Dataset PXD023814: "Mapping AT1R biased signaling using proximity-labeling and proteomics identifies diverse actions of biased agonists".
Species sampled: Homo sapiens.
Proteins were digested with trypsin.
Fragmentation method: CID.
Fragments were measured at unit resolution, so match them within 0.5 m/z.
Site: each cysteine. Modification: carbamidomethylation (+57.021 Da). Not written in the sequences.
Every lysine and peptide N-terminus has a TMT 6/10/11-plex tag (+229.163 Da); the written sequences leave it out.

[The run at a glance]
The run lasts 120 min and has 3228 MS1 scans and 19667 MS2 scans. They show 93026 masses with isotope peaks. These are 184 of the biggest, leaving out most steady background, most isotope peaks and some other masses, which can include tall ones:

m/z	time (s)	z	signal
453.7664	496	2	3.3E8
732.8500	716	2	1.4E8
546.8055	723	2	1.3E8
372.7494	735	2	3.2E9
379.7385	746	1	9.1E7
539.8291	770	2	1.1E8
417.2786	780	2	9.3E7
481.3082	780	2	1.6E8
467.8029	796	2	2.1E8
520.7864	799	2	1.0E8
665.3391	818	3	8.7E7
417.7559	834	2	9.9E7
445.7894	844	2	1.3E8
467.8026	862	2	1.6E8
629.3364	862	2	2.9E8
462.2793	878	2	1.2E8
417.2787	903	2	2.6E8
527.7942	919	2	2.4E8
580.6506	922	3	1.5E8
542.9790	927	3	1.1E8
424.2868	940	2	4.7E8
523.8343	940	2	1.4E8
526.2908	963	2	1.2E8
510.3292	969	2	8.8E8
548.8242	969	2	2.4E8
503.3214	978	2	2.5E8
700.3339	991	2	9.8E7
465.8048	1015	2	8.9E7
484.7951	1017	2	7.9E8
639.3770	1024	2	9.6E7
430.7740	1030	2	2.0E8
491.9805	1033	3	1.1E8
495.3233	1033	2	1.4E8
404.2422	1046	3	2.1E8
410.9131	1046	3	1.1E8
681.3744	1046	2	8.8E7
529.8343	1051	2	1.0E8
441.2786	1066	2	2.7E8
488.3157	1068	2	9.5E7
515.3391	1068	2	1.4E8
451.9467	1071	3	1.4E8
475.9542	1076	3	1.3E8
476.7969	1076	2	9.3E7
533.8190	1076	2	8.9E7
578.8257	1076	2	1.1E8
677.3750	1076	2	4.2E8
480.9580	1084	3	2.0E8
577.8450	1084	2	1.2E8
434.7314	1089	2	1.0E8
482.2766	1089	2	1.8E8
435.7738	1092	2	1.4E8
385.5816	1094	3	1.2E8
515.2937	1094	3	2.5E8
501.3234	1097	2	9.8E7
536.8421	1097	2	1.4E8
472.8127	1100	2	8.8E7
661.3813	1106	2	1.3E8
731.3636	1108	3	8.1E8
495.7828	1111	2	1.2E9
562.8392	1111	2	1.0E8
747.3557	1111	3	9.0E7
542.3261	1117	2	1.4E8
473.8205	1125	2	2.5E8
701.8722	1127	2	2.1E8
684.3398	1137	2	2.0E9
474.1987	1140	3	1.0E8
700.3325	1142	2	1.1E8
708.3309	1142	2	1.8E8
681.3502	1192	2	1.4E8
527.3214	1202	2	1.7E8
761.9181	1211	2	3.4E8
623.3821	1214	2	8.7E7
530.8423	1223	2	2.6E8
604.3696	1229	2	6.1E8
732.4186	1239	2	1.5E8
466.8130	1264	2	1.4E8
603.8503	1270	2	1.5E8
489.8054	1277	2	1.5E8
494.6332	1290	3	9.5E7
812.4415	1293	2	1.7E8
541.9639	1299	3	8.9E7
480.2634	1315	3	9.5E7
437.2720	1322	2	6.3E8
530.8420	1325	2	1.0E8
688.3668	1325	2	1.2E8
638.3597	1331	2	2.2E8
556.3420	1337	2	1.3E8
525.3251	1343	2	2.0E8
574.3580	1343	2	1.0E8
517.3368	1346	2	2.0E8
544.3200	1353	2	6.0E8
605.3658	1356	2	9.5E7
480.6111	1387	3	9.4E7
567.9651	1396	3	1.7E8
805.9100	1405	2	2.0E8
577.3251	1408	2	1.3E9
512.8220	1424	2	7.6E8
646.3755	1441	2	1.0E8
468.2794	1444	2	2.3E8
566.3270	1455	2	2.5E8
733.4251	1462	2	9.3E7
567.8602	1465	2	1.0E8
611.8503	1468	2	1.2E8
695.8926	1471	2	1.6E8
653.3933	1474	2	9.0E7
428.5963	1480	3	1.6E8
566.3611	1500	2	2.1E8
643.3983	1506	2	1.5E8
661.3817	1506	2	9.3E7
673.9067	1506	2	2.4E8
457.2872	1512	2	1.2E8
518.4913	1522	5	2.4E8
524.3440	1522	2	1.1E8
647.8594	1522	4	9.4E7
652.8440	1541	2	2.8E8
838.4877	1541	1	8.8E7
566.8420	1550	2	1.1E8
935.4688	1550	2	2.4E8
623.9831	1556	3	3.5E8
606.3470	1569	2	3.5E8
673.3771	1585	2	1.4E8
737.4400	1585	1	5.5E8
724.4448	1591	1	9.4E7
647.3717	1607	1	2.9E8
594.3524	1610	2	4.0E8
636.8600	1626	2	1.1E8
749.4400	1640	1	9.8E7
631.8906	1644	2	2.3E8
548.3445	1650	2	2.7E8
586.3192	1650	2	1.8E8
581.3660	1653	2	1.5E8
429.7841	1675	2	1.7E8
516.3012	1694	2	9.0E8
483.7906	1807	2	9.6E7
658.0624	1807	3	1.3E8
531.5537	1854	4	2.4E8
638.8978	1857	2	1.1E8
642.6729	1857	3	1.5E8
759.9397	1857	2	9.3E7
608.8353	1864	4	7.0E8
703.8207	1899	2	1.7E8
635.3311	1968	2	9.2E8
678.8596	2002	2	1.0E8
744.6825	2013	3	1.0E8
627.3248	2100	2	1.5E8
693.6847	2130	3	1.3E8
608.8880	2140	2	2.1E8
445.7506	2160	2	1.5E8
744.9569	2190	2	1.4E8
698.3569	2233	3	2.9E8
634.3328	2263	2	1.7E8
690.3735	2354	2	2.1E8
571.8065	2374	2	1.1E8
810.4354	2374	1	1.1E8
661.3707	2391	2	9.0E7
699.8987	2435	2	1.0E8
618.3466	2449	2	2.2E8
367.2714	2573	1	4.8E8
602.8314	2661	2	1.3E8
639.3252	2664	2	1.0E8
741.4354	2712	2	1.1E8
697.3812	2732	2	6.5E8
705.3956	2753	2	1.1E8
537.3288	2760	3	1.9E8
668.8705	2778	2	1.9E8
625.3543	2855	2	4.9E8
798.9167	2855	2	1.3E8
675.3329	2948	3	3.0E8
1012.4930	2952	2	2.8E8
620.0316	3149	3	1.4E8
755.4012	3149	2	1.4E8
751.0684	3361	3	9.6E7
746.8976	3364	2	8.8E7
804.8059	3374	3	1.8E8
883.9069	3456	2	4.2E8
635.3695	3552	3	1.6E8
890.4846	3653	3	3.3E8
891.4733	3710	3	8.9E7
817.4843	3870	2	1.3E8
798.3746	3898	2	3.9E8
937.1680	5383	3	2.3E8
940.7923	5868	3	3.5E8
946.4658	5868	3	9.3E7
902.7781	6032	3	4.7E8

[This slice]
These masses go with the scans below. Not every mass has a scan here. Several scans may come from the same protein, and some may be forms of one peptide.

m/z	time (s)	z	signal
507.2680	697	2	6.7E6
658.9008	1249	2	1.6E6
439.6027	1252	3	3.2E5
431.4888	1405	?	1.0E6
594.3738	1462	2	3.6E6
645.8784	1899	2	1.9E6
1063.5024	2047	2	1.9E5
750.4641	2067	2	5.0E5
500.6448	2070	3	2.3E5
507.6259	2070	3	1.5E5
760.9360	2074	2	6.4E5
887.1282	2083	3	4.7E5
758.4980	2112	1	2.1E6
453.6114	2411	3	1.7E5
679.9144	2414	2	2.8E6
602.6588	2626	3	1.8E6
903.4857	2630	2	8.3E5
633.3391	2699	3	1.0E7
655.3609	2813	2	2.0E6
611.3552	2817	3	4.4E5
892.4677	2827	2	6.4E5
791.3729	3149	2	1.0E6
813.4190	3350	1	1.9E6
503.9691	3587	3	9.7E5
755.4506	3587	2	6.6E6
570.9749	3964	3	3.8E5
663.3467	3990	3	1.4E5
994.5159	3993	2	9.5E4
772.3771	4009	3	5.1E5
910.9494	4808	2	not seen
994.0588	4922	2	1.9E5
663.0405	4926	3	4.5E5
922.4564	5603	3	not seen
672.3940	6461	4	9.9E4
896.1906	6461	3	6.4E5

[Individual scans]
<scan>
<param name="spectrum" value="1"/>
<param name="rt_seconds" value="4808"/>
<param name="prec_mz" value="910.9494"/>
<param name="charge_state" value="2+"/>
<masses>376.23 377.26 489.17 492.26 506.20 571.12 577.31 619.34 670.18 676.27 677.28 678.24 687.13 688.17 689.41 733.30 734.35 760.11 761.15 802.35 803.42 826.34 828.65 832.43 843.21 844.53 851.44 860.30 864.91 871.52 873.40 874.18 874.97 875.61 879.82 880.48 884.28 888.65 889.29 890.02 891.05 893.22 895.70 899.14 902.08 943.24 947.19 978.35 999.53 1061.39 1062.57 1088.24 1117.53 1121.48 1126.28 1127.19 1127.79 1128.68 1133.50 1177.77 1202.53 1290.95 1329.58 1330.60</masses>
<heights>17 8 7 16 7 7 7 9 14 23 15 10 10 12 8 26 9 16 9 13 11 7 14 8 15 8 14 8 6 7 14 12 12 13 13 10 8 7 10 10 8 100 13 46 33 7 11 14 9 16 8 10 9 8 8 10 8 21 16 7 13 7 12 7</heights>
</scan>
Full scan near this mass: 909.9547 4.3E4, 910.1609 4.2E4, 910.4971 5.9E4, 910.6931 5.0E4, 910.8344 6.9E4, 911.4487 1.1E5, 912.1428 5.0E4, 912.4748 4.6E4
Ion assignments: no ion series assigned
Sequence: none found

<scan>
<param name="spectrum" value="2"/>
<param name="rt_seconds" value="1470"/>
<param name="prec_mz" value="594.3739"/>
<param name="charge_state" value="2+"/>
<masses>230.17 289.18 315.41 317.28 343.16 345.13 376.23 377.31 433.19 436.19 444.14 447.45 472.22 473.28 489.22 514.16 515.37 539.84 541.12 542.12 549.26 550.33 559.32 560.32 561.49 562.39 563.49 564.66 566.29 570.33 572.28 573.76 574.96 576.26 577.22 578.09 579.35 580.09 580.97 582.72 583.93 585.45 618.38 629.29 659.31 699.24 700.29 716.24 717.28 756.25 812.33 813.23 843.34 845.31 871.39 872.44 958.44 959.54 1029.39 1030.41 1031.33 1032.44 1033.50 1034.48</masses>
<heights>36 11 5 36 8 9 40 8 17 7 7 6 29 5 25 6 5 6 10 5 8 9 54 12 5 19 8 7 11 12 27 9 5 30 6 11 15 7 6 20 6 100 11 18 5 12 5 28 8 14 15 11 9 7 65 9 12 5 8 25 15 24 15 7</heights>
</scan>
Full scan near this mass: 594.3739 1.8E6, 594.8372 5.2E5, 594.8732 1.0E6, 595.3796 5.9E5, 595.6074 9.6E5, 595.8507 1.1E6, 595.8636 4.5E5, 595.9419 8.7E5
Ion assignments: 376.23: y1; 489.22: y2; 618.38: y3; 871.39: y6; 436.19: y6^2+; 317.28: b1; 570.33: b4; 699.24: b5; 812.33: b6; 472.22: y2-NH3; 289.18: a1; 585.45: parent-H2O^2+; 377.31: y1 M+1; 473.28: y2-NH3 M+1; 872.44: y6 M+1
Sequence: SPGVEIK
Assignment confidence: high
Protein: BTB/POZ domain-containing protein KCTD3 (KCTD3, Q9Y597)

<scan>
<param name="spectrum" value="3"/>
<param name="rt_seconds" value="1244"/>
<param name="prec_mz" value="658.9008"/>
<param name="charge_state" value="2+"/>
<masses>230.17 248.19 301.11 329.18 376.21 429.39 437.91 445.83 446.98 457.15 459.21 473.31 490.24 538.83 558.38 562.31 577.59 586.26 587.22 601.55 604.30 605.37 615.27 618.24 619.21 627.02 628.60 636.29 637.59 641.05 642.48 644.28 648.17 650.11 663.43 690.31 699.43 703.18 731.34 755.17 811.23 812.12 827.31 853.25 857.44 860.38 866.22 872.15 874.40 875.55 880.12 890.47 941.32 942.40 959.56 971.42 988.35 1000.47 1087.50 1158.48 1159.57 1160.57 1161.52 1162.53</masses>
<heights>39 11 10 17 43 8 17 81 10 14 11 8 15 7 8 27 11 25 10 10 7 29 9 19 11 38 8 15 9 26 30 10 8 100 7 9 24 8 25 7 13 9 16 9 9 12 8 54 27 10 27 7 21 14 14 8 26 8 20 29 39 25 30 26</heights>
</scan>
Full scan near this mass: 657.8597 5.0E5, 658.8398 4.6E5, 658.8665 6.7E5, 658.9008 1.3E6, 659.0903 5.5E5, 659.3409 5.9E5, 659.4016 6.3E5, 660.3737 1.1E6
Ion assignments: 376.21: y1; 490.24: y2; 618.24: y3; 731.34: y4; 860.38: y5; 988.35: y6; 329.18: b1; 457.15: b2; 586.26: b3; 699.43: b4; 827.31: b5; 941.32: b6; 473.31: y2-NH3; 971.42: y6-NH3; 301.11: a1; 558.38: a3; 650.11: parent-H2O^2+; 587.22: b3 M+1; 942.40: b6 M+1
Sequence: VQELQNK
Assignment confidence: high
Protein: Copper-transporting ATPase 2 (ATP7B, P35670) (or a close relative)

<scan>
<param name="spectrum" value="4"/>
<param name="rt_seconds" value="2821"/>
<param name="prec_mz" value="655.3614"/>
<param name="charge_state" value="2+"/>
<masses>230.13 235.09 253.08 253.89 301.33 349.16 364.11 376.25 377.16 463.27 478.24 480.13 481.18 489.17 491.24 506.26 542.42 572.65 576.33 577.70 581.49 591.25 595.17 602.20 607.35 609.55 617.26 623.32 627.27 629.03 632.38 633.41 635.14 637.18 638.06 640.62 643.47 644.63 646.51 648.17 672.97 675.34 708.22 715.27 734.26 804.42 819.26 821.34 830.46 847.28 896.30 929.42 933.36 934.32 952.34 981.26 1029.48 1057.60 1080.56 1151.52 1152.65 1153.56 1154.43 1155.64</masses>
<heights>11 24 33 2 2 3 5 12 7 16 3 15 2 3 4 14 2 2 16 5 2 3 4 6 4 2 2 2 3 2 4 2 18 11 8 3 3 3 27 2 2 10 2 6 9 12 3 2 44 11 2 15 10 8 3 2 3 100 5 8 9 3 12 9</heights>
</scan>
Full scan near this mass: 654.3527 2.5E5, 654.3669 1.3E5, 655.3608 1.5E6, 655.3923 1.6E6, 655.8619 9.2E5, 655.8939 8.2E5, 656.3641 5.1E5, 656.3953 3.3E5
Ion assignments: 253.08: y2; 480.13: y4; 595.17: y5; 708.22: y6; 821.34: y7; 981.26: y8; 491.24: y8^2+; 489.17: b2; 602.20: b3; 715.27: b4; 830.46: b5; 929.42: b6; 1057.60: b7; 1154.43: b8; 235.09: y2-H2O; 364.11: y3-NH3; 463.27: y4-NH3; 804.42: y7-NH3; 1029.48: a7; 646.51: parent-H2O^2+; 481.18: y4 M+1
Sequence: VCLLDVQPH
Assignment confidence: very high
Protein: MAGUK p55 subfamily member 7 (MPP7, Q5T2T1)

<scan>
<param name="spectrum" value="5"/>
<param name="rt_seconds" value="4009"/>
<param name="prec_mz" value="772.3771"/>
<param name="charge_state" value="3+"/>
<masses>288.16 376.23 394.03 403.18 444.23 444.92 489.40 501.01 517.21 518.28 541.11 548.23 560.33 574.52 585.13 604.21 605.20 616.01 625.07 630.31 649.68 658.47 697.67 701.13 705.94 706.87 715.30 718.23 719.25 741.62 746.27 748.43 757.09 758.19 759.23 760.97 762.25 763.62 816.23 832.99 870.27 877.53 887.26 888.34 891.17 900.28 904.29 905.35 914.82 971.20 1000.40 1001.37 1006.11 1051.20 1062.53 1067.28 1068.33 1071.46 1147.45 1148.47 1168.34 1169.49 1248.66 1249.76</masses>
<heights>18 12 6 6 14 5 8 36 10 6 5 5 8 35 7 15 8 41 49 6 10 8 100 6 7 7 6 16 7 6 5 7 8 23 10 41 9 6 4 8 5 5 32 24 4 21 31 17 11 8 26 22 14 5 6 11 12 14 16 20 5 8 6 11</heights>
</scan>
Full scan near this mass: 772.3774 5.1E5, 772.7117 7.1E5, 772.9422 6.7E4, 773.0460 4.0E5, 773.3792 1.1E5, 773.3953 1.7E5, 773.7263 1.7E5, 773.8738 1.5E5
Ion assignments: 288.16: y2; 403.18: y3; 517.21: y4; 604.21: y5; 718.23: y6; 904.29: y8; 1067.28: y9; 1168.34: y10; 585.13: y10^2+; 658.47: y11^2+; 630.31: b4; 816.23: b5; 887.26: b6; 1000.40: b7; 1147.45: b8; 1248.66: b9; 625.07: b9^2+; 900.28: b14^2+; 1071.46: b17^2+; 701.13: y6-NH3; 758.19: y7-NH3; 616.01: b9-H2O^2+; 649.68: y11-NH3^2+ or y11-H2O^2+; 762.25: b11-H2O^2+ or b11-NH3^2+; 719.25: y6 M+1; 759.23: y7-NH3 M+1; 888.34: b6 M+1; 905.35: y8 M+1
Sequence: SPTDWALFTYEGNSNDIR
Assignment confidence: very high
Protein: Drebrin-like protein (DBNL, Q9UJU6)

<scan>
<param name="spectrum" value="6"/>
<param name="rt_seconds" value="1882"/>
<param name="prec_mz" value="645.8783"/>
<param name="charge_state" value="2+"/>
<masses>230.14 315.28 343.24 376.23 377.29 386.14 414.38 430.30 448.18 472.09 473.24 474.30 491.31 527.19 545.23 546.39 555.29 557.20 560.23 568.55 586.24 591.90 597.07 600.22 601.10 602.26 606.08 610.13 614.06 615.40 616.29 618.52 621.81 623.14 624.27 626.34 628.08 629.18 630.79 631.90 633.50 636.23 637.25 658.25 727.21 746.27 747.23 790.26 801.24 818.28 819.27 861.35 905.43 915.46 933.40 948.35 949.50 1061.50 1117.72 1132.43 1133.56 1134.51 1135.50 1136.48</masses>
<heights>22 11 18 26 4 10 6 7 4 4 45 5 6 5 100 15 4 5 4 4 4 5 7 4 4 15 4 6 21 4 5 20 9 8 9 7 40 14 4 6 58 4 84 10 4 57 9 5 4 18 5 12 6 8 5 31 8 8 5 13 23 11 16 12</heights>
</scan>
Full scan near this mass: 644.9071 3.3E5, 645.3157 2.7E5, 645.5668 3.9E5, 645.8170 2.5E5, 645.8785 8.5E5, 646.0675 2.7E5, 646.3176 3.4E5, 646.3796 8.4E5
Ion assignments: 376.23: y1; 473.24: y2; 633.50: y3; 746.27: y4; 861.35: y5; 948.35: y6; 343.24: b1; 430.30: b2; 545.23: b3; 658.25: b4; 818.28: b5; 915.46: b6; 616.29: y3-NH3; 527.19: b3-H2O; 315.28: a1; 637.25: parent-H2O^2+; 377.29: y1 M+1; 474.30: y2 M+1; 546.39: b3 M+1; 747.23: y4 M+1; 819.27: b5 M+1; 949.50: y6 M+1
Sequence: ISDICPK
Assignment confidence: very high
Protein: CD9 antigen (CD9, P21926)

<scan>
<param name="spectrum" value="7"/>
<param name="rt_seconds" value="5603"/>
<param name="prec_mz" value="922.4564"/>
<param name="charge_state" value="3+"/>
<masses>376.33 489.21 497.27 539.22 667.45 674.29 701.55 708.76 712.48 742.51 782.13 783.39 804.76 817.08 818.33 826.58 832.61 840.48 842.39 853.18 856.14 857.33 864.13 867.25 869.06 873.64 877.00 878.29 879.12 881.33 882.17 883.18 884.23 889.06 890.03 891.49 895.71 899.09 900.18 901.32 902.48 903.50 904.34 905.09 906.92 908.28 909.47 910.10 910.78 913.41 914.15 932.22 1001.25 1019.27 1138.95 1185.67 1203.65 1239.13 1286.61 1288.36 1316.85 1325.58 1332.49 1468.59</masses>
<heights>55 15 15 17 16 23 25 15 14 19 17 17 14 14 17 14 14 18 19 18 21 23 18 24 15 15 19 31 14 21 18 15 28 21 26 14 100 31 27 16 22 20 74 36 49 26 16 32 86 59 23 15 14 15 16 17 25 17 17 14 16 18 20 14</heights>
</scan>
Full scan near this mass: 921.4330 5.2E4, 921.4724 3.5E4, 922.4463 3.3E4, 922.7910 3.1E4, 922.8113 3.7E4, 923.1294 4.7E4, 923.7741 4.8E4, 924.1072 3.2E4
Ion assignments: 539.22: y4; 1286.61: y10; 674.29: b4; 932.22: b6; 1019.27: b7; 1203.65: b9; 1332.49: b10; 1239.13: b19^2+; 782.13: y12^2+ or b12-H2O^2+; 1185.67: y9 or b9-H2O
Sequence: TETIEESLAEFTEQFNQLHNR
Assignment confidence: low
Protein: Cyclin-dependent kinase 18 (CDK18, Q07002), if the peptide is right

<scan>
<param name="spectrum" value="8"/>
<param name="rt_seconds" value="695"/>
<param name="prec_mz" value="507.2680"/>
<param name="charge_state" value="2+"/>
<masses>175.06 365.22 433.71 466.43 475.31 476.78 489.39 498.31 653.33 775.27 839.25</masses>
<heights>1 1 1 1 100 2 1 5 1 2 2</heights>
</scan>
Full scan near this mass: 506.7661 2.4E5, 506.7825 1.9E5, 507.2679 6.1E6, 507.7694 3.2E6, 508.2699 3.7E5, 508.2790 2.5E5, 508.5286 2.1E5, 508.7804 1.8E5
Ion assignments: no ion series assigned
Sequence: unknown

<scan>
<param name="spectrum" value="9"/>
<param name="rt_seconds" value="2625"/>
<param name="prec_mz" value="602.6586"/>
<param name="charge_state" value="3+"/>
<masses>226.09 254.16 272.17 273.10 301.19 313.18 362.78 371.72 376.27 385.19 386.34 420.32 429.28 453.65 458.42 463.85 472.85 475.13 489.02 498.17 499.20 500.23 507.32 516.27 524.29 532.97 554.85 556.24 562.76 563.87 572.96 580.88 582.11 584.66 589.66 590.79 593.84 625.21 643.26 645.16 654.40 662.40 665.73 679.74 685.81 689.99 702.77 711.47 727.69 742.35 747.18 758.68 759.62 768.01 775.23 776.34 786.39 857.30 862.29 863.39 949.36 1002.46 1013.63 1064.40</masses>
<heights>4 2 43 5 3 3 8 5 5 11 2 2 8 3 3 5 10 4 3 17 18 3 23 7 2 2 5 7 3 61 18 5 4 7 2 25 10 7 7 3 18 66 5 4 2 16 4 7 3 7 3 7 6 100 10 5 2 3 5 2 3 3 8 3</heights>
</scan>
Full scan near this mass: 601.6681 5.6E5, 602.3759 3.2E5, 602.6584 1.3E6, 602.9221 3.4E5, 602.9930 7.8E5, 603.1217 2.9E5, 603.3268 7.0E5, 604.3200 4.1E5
Ion assignments: 272.17: y2; 385.19: y3; 499.20: y4; 662.40: y5; 775.23: y6; 949.36: y8; 475.13: y8^2+; 1064.40: y9; 301.19: b1; 556.24: b4; 643.26: b5; 742.35: b6; 857.30: b7; 472.85: b8^2+; 516.27: b9^2+; 572.96: b10^2+; 654.40: b11^2+; 768.01: b13^2+; 507.32: b9-H2O^2+; 563.87: b10-H2O^2+; 386.34: y3 M+1; 500.23: y4 M+1; 776.34: y6 M+1
Sequence: APSASVDSSLYNLPR
Assignment confidence: very high
Protein: GRB2-associated-binding protein 1 (GAB1, Q13480)

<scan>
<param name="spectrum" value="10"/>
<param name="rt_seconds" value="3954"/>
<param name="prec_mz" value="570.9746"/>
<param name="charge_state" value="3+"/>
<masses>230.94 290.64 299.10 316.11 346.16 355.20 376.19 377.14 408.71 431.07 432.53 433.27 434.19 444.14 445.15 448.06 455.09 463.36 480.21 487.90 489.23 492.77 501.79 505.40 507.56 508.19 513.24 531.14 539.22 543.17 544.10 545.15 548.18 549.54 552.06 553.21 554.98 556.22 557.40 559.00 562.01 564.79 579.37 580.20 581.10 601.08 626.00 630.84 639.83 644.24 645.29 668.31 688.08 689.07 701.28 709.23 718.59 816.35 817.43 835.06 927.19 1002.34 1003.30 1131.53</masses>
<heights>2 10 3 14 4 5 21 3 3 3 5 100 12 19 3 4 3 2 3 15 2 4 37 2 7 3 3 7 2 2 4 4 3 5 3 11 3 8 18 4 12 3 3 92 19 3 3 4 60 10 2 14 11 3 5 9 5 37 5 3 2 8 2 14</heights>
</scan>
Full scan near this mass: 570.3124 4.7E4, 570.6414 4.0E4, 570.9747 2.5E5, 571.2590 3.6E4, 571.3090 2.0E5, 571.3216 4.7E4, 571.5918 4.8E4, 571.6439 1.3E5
Ion assignments: 376.19: y1; 433.27: y2; 580.20: y3; 290.64: y3^2+; 709.23: y4; 448.06: y5^2+; 444.14: b2; 531.14: b3; 644.24: b4; 701.28: b5; 816.35: b6; 408.71: b6^2+; 1002.34: b7; 501.79: b7^2+; 1131.53: b8; 639.83: b9^2+; 668.31: b10^2+; 513.24: b3-H2O; 557.40: b8-H2O^2+; 377.14: y1 M+1; 434.19: y2 M+1; 445.15: b2 M+1; 581.10: y3 M+1; 645.29: b4 M+1; 817.43: b6 M+1; 1003.30: b7 M+1
Sequence: DVSLGDWEFGK
Assignment confidence: very high
Protein: 182 kDa tankyrase-1-binding protein (TNKS1BP1, Q9C0C2)

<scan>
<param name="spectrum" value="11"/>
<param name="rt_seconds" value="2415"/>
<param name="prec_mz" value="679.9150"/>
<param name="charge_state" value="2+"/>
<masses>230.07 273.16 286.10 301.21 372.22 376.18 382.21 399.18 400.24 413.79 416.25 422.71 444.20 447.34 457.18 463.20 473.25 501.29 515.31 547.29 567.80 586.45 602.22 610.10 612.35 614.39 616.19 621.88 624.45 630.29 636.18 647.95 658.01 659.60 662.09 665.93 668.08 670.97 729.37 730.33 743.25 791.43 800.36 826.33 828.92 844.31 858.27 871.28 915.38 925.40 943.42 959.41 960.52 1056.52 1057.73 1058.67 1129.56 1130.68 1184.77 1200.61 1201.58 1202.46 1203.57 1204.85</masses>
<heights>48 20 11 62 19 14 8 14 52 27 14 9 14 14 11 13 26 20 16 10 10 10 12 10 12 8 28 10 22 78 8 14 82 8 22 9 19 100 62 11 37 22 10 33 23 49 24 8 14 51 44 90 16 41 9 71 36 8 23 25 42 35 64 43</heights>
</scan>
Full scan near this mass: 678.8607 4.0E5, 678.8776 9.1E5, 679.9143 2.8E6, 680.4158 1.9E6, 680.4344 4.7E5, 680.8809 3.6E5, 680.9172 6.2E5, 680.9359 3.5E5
Ion assignments: 416.25: y3; 515.31: y4; 616.19: y5; 729.37: y6; 858.27: y7; 959.41: y8; 1058.67: y9; 301.21: b1; 400.24: b2; 501.29: b3; 630.29: b4; 743.25: b5; 844.31: b6; 943.42: b7; 1056.52: b8; 1184.77: b9; 286.10: y2-NH3; 399.18: y3-NH3; 382.21: b2-H2O; 612.35: b4-H2O; 826.33: b6-H2O; 925.40: b7-H2O; 273.16: a1; 372.22: a2; 473.25: a3; 602.22: a4; 670.97: parent-H2O^2+; 730.33: y6 M+1; 960.52: y8 M+1
Sequence: AVTELTVIQR
Assignment confidence: very high
Protein: Transmembrane protein 132E (TMEM132E, Q6IEE7)

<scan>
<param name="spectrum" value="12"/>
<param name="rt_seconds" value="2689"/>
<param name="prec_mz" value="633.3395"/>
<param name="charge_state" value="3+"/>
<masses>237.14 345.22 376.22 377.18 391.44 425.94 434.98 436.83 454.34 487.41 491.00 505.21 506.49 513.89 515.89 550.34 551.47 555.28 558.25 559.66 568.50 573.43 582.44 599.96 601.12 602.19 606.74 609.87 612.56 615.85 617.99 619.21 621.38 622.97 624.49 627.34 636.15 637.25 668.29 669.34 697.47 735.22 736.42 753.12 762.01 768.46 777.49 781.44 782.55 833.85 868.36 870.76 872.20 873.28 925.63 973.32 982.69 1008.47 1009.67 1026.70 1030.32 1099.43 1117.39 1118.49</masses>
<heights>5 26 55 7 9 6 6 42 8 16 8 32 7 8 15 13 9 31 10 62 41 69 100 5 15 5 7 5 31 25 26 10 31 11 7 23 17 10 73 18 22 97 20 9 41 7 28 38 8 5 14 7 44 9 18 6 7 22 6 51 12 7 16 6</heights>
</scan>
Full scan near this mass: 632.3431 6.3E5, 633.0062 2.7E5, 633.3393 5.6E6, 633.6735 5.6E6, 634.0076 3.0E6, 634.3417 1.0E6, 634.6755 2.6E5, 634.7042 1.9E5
Ion assignments: 376.22: y4; 505.21: y5; 636.15: y6; 735.22: y7; 872.20: y8; 436.83: y8^2+; 973.32: y9; 487.41: y9^2+; 1030.32: y10; 515.89: y10^2+; 1117.39: y11; 559.66: y11^2+; 615.85: y12^2+; 777.49: y15^2+; 345.22: b1; 555.28: b3; 668.29: b4; 781.44: b5; 391.44: b5^2+; 868.36: b6; 925.63: b7; 1026.70: b8; 513.89: b8^2+; 582.44: b9^2+; 697.47: b11^2+; 762.01: b12^2+; 833.85: b14^2+; 1099.43: y11-H2O; 550.34: y11-H2O^2+; 606.74: y12-H2O^2+; 768.46: y15-H2O^2+; 1008.47: b8-H2O; 573.43: b9-H2O^2+; 622.97: b10-H2O^2+; 753.12: b12-H2O^2+; 627.34: parent-H2O^3+; 377.18: y4 M+1; 669.34: b4 M+1; 782.55: b5 M+1; 873.28: y8 M+1; 1009.67: b8-H2O M+1; 1118.49: y11 M+1
Sequence: DPLLLSGTHVMEGSGR
Assignment confidence: very high
Protein: Plasma membrane calcium-transporting ATPase 1 (ATP2B1, P20020)

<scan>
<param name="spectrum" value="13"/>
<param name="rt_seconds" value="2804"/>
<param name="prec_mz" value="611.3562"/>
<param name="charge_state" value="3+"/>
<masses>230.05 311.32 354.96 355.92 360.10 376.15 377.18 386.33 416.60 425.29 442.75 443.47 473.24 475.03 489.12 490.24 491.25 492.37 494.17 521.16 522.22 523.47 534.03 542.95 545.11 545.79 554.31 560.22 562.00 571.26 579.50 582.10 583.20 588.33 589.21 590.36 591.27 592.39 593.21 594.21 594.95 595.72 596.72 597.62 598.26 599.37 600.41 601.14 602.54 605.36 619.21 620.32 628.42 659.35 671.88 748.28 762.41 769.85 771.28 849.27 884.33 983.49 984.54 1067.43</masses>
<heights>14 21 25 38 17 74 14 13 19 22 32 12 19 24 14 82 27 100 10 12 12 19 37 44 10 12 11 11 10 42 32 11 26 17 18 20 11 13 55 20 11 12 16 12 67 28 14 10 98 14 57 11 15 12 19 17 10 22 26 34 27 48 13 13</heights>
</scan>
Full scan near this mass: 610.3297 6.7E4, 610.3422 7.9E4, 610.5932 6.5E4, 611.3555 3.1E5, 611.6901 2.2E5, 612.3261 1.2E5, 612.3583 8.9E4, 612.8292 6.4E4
Ion assignments: 376.15: y1; 490.24: y2; 619.21: y3; 748.28: y4; 849.27: y5; 425.29: y5^2+; 771.28: b6; 386.33: b6^2+; 884.33: b7; 442.75: b7^2+; 983.49: b8; 492.37: b8^2+; 542.95: b9^2+; 671.88: b11^2+; 598.26: b10-H2O^2+; 605.36: parent-H2O^3+; 377.18: y1 M+1; 491.25: y2 M+1; 620.32: y3 M+1; 984.54: b8 M+1
Sequence: LGGSNILVTEENK
Assignment confidence: very high
Protein: NEDD4-like E3 ubiquitin-protein ligase WWP1 (WWP1, Q9H0M0)

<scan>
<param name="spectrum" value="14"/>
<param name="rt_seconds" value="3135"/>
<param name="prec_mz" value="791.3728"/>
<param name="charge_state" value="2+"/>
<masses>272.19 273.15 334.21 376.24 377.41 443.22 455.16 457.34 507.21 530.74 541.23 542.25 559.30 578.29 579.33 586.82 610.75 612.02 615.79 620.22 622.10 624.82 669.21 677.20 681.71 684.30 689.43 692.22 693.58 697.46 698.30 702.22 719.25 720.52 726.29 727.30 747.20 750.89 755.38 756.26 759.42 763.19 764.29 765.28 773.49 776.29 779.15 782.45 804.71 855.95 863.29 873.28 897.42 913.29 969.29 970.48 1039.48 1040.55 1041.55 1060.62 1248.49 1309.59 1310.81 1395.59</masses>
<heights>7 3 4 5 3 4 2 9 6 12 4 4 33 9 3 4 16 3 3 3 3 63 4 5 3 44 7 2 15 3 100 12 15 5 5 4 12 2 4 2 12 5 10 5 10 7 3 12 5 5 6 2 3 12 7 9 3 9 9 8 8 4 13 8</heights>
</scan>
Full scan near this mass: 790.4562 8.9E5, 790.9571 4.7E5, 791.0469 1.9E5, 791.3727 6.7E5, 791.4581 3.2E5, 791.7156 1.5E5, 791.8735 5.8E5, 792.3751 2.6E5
Ion assignments: 334.21: y3; 669.21: y6; 863.29: y8; 507.21: b3; 719.25: b5; 776.29: b6; 913.29: b7; 457.34: b7^2+; 530.74: b8^2+; 559.30: b9^2+; 1248.49: b10; 624.82: b10^2+; 1395.59: b11; 698.30: b11^2+; 702.22: b5-NH3; 782.45: parent-H2O^2+
Sequence: GYGPDGHFGMFPA
Assignment confidence: very high
Protein: Drebrin-like protein (DBNL, Q9UJU6)

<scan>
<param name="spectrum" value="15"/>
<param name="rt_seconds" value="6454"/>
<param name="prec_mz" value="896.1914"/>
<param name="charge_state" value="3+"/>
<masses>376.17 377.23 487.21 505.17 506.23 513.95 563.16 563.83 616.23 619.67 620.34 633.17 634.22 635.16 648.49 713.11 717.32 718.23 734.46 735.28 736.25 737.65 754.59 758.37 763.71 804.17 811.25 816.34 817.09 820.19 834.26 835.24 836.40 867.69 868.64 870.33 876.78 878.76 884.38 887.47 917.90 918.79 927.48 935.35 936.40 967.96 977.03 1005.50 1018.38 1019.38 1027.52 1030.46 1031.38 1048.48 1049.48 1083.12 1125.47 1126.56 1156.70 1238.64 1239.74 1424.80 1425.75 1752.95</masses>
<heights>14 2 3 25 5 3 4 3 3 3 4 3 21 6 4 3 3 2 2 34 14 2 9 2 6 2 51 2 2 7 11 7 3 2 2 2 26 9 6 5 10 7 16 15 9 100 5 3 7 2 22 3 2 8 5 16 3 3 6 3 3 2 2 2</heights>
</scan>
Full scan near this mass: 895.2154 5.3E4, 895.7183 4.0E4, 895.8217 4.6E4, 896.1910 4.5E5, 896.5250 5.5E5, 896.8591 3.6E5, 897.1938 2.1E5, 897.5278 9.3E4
Ion assignments: 376.17: y1; 505.17: y2; 634.22: y3; 735.28: y4; 834.26: y5; 935.35: y6; 1048.48: y7; 1125.47: b9; 1238.64: b10; 619.67: b10^2+; 648.49: b11^2+; 876.78: b15^2+; 1027.52: b18^2+; 616.23: y3-H2O; 717.32: y4-H2O; 1030.46: y7-H2O; 754.59: b13-H2O^2+; 811.25: b14-H2O^2+; 917.90: b16-H2O^2+; 967.96: b17-H2O^2+; 927.48: a7 or b16^2+; 377.23: y1 M+1; 506.23: y2 M+1; 635.16: y3 M+1; 736.25: y4 M+1; 835.24: y5 M+1; 936.40: y6 M+1; 1031.38: y7-H2O M+1; 1049.48: y7 M+1
Sequence: VVSPLTEAVLGETLLTVTEEK
Assignment confidence: very high
Protein: Transmembrane protein 132E (TMEM132E, Q6IEE7)

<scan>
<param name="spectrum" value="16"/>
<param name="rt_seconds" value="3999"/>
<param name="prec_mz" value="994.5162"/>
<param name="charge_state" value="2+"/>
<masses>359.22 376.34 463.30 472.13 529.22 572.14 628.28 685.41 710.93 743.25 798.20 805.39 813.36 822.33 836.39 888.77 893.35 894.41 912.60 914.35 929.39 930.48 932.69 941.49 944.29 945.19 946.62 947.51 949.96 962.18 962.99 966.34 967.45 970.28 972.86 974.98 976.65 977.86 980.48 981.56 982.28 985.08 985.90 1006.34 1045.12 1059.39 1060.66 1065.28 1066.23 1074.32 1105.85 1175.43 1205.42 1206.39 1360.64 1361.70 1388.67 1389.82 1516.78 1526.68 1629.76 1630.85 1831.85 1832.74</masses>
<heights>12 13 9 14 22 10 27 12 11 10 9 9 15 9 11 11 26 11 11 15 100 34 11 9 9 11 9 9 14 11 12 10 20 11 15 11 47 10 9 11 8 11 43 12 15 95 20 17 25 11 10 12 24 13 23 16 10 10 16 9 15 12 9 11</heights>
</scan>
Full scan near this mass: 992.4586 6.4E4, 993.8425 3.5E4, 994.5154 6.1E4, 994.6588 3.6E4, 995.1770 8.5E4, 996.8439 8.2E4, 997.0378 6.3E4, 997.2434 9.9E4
Ion assignments: 572.14: y5; 743.25: y7; 929.39: y8; 1175.43: y10; 1360.64: y12; 1516.78: y14; 1629.76: y15; 359.22: b1; 472.13: b2; 529.22: b3; 628.28: b4; 685.41: b5; 813.36: b6; 944.29: b7; 1059.39: b8; 985.90: parent-H2O^2+; 930.48: y8 M+1; 1361.70: y12 M+1; 1630.85: y15 M+1
Sequence: ELGVGQMDWGNNLGLR
Assignment confidence: very high
Protein: 182 kDa tankyrase-1-binding protein (TNKS1BP1, Q9C0C2)

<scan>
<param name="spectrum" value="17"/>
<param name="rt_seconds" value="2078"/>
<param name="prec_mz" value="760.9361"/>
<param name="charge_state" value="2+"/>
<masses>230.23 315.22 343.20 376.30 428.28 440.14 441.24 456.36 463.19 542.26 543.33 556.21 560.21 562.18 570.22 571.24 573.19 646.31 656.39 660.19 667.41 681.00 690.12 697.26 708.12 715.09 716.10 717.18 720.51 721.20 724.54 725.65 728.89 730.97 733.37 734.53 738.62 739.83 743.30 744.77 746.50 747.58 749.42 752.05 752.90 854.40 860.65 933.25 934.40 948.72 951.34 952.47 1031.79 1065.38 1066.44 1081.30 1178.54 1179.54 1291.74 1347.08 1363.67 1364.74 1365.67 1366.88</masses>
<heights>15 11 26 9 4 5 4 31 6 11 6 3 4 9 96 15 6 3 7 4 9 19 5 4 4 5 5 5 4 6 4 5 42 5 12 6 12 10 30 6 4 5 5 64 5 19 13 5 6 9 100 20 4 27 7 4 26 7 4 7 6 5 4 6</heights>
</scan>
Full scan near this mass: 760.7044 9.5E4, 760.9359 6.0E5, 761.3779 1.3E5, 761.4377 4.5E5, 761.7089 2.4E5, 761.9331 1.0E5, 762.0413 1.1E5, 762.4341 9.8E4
Ion assignments: 573.19: y5; 660.19: y6; 854.40: y8; 951.34: y9; 1065.38: y10; 1178.54: y11; 343.20: b1; 456.36: b2; 570.22: b3; 667.41: b4; 948.72: b7; 556.21: y5-NH3; 934.40: y9-NH3; 746.50: b5-H2O; 747.58: b5-NH3; 315.22: a1; 428.28: a2; 542.26: a3; 752.05: parent-H2O^2+; 571.24: b3 M+1; 952.47: y9 M+1; 1066.44: y10 M+1; 1179.54: y11 M+1
Sequence: ILNPPPSPATER
Assignment confidence: very high
Protein: Low-density lipoprotein receptor-related protein 6 (LRP6, O75581)

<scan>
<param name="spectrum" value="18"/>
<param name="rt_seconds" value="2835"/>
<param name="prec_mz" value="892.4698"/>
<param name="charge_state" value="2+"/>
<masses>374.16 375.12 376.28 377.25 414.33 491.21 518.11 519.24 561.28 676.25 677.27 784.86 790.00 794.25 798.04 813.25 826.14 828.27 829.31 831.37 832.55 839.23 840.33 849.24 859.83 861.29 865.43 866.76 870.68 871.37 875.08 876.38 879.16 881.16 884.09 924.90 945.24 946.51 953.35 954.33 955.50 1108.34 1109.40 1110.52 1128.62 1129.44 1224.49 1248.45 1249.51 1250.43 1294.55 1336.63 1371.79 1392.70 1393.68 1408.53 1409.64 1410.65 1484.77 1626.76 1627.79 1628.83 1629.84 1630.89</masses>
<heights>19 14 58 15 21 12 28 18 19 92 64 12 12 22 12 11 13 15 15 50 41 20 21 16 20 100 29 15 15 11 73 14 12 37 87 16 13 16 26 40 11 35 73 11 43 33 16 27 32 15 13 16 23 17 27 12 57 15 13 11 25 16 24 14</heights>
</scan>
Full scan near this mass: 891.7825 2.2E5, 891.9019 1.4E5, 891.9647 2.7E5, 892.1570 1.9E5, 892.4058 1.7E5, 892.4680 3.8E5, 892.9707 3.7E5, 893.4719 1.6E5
Ion assignments: 376.28: y1; 491.21: y2; 831.37: y5; 945.24: y6; 1108.34: y7; 561.28: b3; 676.25: b4; 839.23: b5; 953.35: b6; 1408.53: b10; 377.25: y1 M+1
Sequence: ALFDYNPNEDK
Assignment confidence: very high
Protein: MAGUK p55 subfamily member 7 (MPP7, Q5T2T1)

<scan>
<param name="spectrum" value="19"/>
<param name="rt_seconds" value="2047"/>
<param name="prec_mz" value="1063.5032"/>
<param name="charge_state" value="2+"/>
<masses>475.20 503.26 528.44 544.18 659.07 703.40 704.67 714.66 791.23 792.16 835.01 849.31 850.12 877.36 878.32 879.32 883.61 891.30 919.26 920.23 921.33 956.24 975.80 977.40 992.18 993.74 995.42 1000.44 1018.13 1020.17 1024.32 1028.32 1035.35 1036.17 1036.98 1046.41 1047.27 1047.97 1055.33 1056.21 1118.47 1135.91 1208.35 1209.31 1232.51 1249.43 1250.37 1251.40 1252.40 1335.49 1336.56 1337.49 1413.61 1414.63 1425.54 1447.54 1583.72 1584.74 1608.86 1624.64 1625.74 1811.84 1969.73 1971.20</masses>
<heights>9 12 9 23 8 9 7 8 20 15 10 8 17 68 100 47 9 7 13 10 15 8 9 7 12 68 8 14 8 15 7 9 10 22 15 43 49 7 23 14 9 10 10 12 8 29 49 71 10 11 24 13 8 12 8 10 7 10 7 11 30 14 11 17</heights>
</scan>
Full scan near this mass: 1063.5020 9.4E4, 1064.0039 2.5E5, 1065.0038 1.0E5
Ion assignments: 544.18: y6; 877.36: y9; 992.18: y10; 1335.49: y14; 503.26: b2; 791.23: b4; 919.26: b6; 1249.43: b9; 1232.51: b9-NH3; 475.20: a2; 891.30: a6
Sequence: SWCQGASQDYGLGGASPR
Assignment confidence: moderate
Protein: 182 kDa tankyrase-1-binding protein (TNKS1BP1, Q9C0C2), if the peptide is right

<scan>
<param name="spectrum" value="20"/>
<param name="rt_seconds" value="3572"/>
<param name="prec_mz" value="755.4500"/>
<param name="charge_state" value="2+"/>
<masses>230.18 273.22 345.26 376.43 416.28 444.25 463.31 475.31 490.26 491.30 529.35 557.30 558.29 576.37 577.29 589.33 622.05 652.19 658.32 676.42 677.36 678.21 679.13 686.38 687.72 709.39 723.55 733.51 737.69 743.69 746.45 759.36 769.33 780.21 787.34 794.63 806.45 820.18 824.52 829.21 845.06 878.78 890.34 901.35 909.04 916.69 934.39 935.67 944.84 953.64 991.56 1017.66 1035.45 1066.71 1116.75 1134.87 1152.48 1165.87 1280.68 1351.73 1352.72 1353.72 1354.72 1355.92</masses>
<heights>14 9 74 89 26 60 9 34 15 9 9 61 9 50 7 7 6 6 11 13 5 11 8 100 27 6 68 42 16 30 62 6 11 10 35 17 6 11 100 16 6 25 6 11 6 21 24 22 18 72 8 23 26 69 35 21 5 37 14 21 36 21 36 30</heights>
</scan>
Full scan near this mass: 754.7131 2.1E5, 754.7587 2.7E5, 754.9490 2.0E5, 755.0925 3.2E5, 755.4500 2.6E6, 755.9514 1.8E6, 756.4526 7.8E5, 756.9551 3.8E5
Ion assignments: 376.43: y1; 475.31: y2; 576.37: y3; 723.55: y4; 824.52: y5; 953.64: y6; 1066.71: y7; 1165.87: y8; 345.26: b1; 444.25: b2; 557.30: b3; 686.38: b4; 787.34: b5; 934.39: b6; 1035.45: b7; 806.45: y5-H2O; 769.33: b5-H2O; 1017.66: b7-H2O; 416.28: a2; 529.35: a3; 759.36: a5; 746.45: parent-H2O^2+; 558.29: b3 M+1; 577.29: y3 M+1
Sequence: DVLETFTVK
Assignment confidence: very high
Protein: CD9 antigen (CD9, P21926)

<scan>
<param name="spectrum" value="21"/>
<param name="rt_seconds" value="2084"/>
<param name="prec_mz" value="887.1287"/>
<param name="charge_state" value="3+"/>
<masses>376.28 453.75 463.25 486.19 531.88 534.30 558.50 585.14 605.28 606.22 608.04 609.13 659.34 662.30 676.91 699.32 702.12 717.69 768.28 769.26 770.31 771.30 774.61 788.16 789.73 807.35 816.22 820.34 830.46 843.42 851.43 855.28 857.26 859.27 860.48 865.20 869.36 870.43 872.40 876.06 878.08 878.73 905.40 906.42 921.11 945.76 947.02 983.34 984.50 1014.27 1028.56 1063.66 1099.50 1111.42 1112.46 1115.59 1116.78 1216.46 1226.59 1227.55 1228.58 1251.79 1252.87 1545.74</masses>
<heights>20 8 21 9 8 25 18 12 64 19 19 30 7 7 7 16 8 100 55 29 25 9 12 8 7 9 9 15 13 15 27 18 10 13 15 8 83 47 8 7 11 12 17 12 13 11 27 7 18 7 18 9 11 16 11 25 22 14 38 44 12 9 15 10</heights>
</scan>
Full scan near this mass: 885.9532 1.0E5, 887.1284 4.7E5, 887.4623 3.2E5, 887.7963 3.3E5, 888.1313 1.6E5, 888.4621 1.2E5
Ion assignments: 376.28: y1; 463.25: y2; 534.30: y3; 605.28: y4; 768.28: y5; 905.40: y6; 1115.59: y8; 558.50: y8^2+; 1216.46: y9; 717.69: y11^2+; 486.19: b3; 585.14: b4; 699.32: b5; 869.36: b7; 983.34: b8; 1111.42: b9; 1226.59: b10; 878.08: b15^2+; 1063.66: b18^2+; 1099.50: b19^2+; 851.43: b7-H2O; 606.22: y4 M+1; 769.26: y5 M+1; 870.43: b7 M+1; 906.42: y6 M+1; 1112.46: b9 M+1; 1116.78: y8 M+1
Sequence: GAQVNAVNQN[+0.9840]GCTPLHYAASK
Assignment confidence: high
Lower-ranked matches: GAQVNAVN[+0.9840]QNGCTPLHYAASK (very low)
The peaks do not settle the modification site.
Protein: 26S proteasome non-ATPase regulatory subunit 10 (PSMD10, O75832)

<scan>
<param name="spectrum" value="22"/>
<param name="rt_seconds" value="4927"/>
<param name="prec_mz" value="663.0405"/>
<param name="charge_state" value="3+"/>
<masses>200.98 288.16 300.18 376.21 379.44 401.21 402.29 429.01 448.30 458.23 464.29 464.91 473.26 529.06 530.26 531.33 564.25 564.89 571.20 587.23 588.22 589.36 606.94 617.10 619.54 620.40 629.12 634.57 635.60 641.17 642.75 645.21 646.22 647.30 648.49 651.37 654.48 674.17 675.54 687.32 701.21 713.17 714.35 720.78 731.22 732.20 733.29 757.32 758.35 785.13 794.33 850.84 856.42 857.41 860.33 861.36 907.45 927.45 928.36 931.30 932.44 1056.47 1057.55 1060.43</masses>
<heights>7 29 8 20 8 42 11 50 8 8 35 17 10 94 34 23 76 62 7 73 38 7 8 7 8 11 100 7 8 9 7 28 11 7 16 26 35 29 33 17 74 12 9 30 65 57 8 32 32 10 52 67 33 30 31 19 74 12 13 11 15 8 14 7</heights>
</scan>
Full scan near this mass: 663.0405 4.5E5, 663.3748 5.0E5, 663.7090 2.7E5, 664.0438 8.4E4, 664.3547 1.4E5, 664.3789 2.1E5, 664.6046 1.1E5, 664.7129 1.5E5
Ion assignments: 288.16: y2; 401.21: y3; 200.98: y3^2+; 530.26: y4; 587.23: y5; 674.17: y6; 731.22: y7; 860.33: y8; 931.30: y9; 1060.43: y10; 448.30: b2; 757.32: b5; 856.42: b6; 927.45: b7; 1056.47: b8; 529.06: b8^2+; 564.25: b9^2+; 629.12: b10^2+; 701.21: b12^2+; 794.33: b14^2+; 850.84: b15^2+; 907.45: b16^2+; 606.94: y12-H2O^2+; 648.49: b11-H2O^2+; 402.29: y3 M+1; 588.22: y5 M+1; 861.36: y8 M+1
Sequence: AFPLVVAEAEGSGELLR
Assignment confidence: very high
Protein: Transmembrane protein 132E (TMEM132E, Q6IEE7)

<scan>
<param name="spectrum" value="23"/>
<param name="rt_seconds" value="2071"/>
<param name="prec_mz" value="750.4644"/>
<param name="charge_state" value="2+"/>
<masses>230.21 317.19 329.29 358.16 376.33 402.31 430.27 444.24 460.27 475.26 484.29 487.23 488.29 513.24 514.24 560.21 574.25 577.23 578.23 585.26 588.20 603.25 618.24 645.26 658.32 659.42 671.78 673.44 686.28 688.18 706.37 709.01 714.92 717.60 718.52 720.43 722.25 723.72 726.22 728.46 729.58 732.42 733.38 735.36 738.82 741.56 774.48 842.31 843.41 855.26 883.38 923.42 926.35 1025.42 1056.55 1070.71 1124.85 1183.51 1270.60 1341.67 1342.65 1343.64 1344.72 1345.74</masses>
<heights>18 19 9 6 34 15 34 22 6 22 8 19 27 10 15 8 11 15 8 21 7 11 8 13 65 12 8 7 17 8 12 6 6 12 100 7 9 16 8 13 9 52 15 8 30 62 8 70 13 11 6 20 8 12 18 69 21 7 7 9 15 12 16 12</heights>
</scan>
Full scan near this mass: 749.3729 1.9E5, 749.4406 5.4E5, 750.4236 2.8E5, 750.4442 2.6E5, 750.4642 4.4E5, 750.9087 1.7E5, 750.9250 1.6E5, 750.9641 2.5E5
Ion assignments: 376.33: y1; 475.26: y2; 774.48: y5; 487.23: y7^2+; 1070.71: y8; 317.19: b1; 430.27: b2; 358.16: y1-H2O; 402.31: a2; 741.56: parent-H2O^2+
Sequence: SLPAQEAVVK
Assignment confidence: very high
Protein: Copper-transporting ATPase 2 (ATP7B, P35670)

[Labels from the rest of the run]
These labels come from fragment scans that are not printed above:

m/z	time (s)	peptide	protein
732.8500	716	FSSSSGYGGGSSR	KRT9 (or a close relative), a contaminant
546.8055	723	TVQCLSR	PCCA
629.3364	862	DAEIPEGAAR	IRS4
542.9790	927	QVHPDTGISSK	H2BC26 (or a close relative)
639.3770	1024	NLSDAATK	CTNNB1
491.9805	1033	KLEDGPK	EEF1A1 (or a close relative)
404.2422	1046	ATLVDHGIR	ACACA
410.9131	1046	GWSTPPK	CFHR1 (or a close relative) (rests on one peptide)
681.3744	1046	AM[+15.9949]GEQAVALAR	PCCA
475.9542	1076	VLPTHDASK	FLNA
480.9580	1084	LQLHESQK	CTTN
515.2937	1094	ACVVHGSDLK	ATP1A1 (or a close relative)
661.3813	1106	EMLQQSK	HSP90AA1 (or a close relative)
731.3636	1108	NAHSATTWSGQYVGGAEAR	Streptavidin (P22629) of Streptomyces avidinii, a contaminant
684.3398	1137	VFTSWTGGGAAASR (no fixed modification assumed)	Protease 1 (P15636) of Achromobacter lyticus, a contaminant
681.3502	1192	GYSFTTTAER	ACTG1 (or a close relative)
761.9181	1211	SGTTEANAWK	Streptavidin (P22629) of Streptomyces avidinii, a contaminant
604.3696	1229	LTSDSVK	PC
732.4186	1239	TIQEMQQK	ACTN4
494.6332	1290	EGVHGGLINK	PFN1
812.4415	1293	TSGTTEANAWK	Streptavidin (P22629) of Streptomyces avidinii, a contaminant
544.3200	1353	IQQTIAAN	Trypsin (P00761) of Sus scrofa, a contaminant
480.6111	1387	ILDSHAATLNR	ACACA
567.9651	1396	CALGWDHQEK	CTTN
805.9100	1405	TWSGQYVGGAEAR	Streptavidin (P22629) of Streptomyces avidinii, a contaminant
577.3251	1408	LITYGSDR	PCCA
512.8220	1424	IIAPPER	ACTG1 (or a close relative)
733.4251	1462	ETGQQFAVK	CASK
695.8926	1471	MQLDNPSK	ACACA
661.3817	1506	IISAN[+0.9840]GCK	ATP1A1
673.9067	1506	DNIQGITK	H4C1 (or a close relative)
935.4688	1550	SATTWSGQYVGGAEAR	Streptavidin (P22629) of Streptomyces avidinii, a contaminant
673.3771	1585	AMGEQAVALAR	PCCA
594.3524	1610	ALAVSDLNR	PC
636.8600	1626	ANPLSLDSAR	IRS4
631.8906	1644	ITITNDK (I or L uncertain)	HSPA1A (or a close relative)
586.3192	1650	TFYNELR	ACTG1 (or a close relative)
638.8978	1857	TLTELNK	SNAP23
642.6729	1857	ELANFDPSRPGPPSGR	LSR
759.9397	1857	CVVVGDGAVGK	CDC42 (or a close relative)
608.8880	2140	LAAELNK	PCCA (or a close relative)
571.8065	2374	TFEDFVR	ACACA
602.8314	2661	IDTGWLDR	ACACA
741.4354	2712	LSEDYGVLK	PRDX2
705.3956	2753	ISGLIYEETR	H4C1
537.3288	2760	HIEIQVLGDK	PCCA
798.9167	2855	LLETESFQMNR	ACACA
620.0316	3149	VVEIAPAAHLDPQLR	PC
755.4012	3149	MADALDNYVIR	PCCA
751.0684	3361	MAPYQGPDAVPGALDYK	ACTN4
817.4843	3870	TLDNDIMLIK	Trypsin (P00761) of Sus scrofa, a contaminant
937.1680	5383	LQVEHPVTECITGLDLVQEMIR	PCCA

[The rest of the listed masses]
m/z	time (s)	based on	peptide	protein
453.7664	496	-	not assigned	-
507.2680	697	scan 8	not assigned	-
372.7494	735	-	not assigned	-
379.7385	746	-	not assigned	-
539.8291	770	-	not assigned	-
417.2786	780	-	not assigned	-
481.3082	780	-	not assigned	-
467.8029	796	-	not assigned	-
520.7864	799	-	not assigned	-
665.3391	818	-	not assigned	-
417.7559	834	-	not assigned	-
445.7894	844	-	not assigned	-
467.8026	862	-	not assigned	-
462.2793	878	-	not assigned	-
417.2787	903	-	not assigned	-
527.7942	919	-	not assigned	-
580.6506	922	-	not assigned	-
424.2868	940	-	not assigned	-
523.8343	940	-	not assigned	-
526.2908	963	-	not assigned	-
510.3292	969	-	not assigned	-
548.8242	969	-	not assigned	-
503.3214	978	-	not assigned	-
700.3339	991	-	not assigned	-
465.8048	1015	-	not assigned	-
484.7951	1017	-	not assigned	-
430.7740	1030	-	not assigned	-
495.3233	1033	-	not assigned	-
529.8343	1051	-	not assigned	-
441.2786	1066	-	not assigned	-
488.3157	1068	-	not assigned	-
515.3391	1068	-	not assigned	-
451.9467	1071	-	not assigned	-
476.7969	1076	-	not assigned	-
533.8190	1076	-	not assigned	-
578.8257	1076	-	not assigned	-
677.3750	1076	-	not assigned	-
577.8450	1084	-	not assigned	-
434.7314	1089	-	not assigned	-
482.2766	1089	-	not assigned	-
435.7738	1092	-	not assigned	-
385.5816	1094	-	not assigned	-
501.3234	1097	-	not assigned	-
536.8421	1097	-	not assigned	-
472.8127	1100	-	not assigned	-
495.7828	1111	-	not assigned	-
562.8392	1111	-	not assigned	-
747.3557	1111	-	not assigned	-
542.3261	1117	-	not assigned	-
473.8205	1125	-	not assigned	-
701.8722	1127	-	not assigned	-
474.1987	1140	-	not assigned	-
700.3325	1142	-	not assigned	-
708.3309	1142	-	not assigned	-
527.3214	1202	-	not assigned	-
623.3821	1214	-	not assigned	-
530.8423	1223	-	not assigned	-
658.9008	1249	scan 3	VQELQNK	ATP7B (or a close relative)
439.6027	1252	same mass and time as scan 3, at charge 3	VQELQNK	ATP7B (or a close relative)
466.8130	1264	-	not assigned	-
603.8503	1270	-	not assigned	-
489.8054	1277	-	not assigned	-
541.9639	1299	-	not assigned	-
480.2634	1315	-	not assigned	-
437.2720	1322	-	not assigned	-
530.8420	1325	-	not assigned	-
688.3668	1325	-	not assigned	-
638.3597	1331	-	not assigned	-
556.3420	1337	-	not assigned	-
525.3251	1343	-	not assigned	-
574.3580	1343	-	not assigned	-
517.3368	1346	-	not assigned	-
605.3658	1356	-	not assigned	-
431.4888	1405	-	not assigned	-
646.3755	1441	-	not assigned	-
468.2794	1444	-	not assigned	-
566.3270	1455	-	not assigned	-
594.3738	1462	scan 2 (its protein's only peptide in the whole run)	SPGVEIK	KCTD3 (rests on one peptide)
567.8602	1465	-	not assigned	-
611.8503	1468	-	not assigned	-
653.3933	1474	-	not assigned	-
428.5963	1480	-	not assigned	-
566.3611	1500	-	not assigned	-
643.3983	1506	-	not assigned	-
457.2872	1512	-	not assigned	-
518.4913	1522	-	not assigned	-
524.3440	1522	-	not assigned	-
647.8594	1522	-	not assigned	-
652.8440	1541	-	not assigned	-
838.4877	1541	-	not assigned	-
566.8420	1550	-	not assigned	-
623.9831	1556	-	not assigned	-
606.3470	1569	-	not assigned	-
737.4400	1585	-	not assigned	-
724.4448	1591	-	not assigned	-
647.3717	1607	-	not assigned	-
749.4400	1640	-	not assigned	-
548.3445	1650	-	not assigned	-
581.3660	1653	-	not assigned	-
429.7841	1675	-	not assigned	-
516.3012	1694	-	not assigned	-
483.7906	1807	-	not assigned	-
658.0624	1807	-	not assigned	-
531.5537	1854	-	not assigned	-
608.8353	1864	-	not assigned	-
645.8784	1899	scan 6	ISDICPK	CD9
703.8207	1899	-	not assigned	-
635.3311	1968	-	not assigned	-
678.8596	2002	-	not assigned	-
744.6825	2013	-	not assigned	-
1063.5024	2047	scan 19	SWCQGASQDYGLGGASPR (uncertain)	TNKS1BP1, if the peptide is right
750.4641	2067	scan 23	SLPAQEAVVK	ATP7B
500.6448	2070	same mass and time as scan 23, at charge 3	SLPAQEAVVK	ATP7B
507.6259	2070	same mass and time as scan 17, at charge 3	ILNPPPSPATER	LRP6
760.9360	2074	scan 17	ILNPPPSPATER	LRP6
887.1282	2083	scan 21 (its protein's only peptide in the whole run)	GAQVNAVNQN[+0.9840]GCTPLHYAASK (site uncertain)	PSMD10 (rests on one peptide)
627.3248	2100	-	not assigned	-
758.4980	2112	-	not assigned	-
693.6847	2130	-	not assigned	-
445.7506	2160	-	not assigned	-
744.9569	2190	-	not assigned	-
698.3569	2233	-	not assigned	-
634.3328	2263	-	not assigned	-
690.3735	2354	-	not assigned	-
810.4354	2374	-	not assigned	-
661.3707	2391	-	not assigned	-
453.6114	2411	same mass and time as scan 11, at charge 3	AVTELTVIQR	TMEM132E
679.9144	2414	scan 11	AVTELTVIQR	TMEM132E
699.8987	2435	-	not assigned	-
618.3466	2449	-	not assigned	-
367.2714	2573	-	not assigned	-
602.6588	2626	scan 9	APSASVDSSLYNLPR	GAB1
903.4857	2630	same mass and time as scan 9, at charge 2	APSASVDSSLYNLPR	GAB1
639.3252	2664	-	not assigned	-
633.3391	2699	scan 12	DPLLLSGTHVMEGSGR	ATP2B1
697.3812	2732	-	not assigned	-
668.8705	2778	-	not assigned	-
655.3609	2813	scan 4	VCLLDVQPH	MPP7
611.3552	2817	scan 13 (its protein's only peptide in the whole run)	LGGSNILVTEENK	WWP1 (rests on one peptide)
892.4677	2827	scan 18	ALFDYNPNEDK	MPP7
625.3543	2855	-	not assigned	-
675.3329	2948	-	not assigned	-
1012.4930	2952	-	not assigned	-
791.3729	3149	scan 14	GYGPDGHFGMFPA	DBNL
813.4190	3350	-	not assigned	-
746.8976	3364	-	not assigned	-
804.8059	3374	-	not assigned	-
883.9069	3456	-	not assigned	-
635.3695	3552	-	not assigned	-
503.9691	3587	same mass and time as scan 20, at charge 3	DVLETFTVK	CD9
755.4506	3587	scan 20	DVLETFTVK	CD9
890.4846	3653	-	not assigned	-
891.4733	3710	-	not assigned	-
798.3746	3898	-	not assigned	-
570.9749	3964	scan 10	DVSLGDWEFGK	TNKS1BP1
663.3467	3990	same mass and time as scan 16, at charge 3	ELGVGQMDWGNNLGLR	TNKS1BP1
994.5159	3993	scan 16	ELGVGQMDWGNNLGLR	TNKS1BP1
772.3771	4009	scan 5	SPTDWALFTYEGNSNDIR	DBNL
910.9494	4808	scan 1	not assigned	-
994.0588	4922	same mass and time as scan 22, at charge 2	AFPLVVAEAEGSGELLR	TMEM132E
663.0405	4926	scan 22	AFPLVVAEAEGSGELLR	TMEM132E
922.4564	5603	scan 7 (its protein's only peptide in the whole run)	TETIEESLAEFTEQFNQLHNR (only a guess)	CDK18, if the peptide is right (rests on one peptide)
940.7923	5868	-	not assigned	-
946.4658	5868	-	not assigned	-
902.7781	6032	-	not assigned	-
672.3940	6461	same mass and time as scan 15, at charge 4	VVSPLTEAVLGETLLTVTEEK	TMEM132E
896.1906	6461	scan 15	VVSPLTEAVLGETLLTVTEEK	TMEM132E

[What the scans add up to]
- Scans 3 and 23: 2 peptides of Copper-transporting ATPase 2 (ATP7B, P35670). These scans cover residues 137-146 and 1252-1258 of its 1465 residues. 1 of the peptides could also come from a close relative.
- Scans 4 and 18: 2 peptides of MAGUK p55 subfamily member 7 (MPP7, Q5T2T1). These scans cover residues 235-245 and 461-469 of its 576 residues.
- Scans 5 and 14: 2 peptides of Drebrin-like protein (DBNL, Q9UJU6). These scans cover residues 24-41 and 411-423 of its 430 residues.
- Scans 6 and 20: 2 peptides of CD9 antigen (CD9, P21926). These scans cover residues 163-169 and 171-179 of its 228 residues.
- Scans 10 and 16: 2 peptides of 182 kDa tankyrase-1-binding protein (TNKS1BP1, Q9C0C2). These scans cover residues 880-890 and 1303-1318 of its 1729 residues. Scan 19 may belong here too.
- Scans 11, 15 and 22: 3 peptides of Transmembrane protein 132E (TMEM132E, Q6IEE7). These scans cover residues 427-436, 660-680 and 768-784 of its 1074 residues.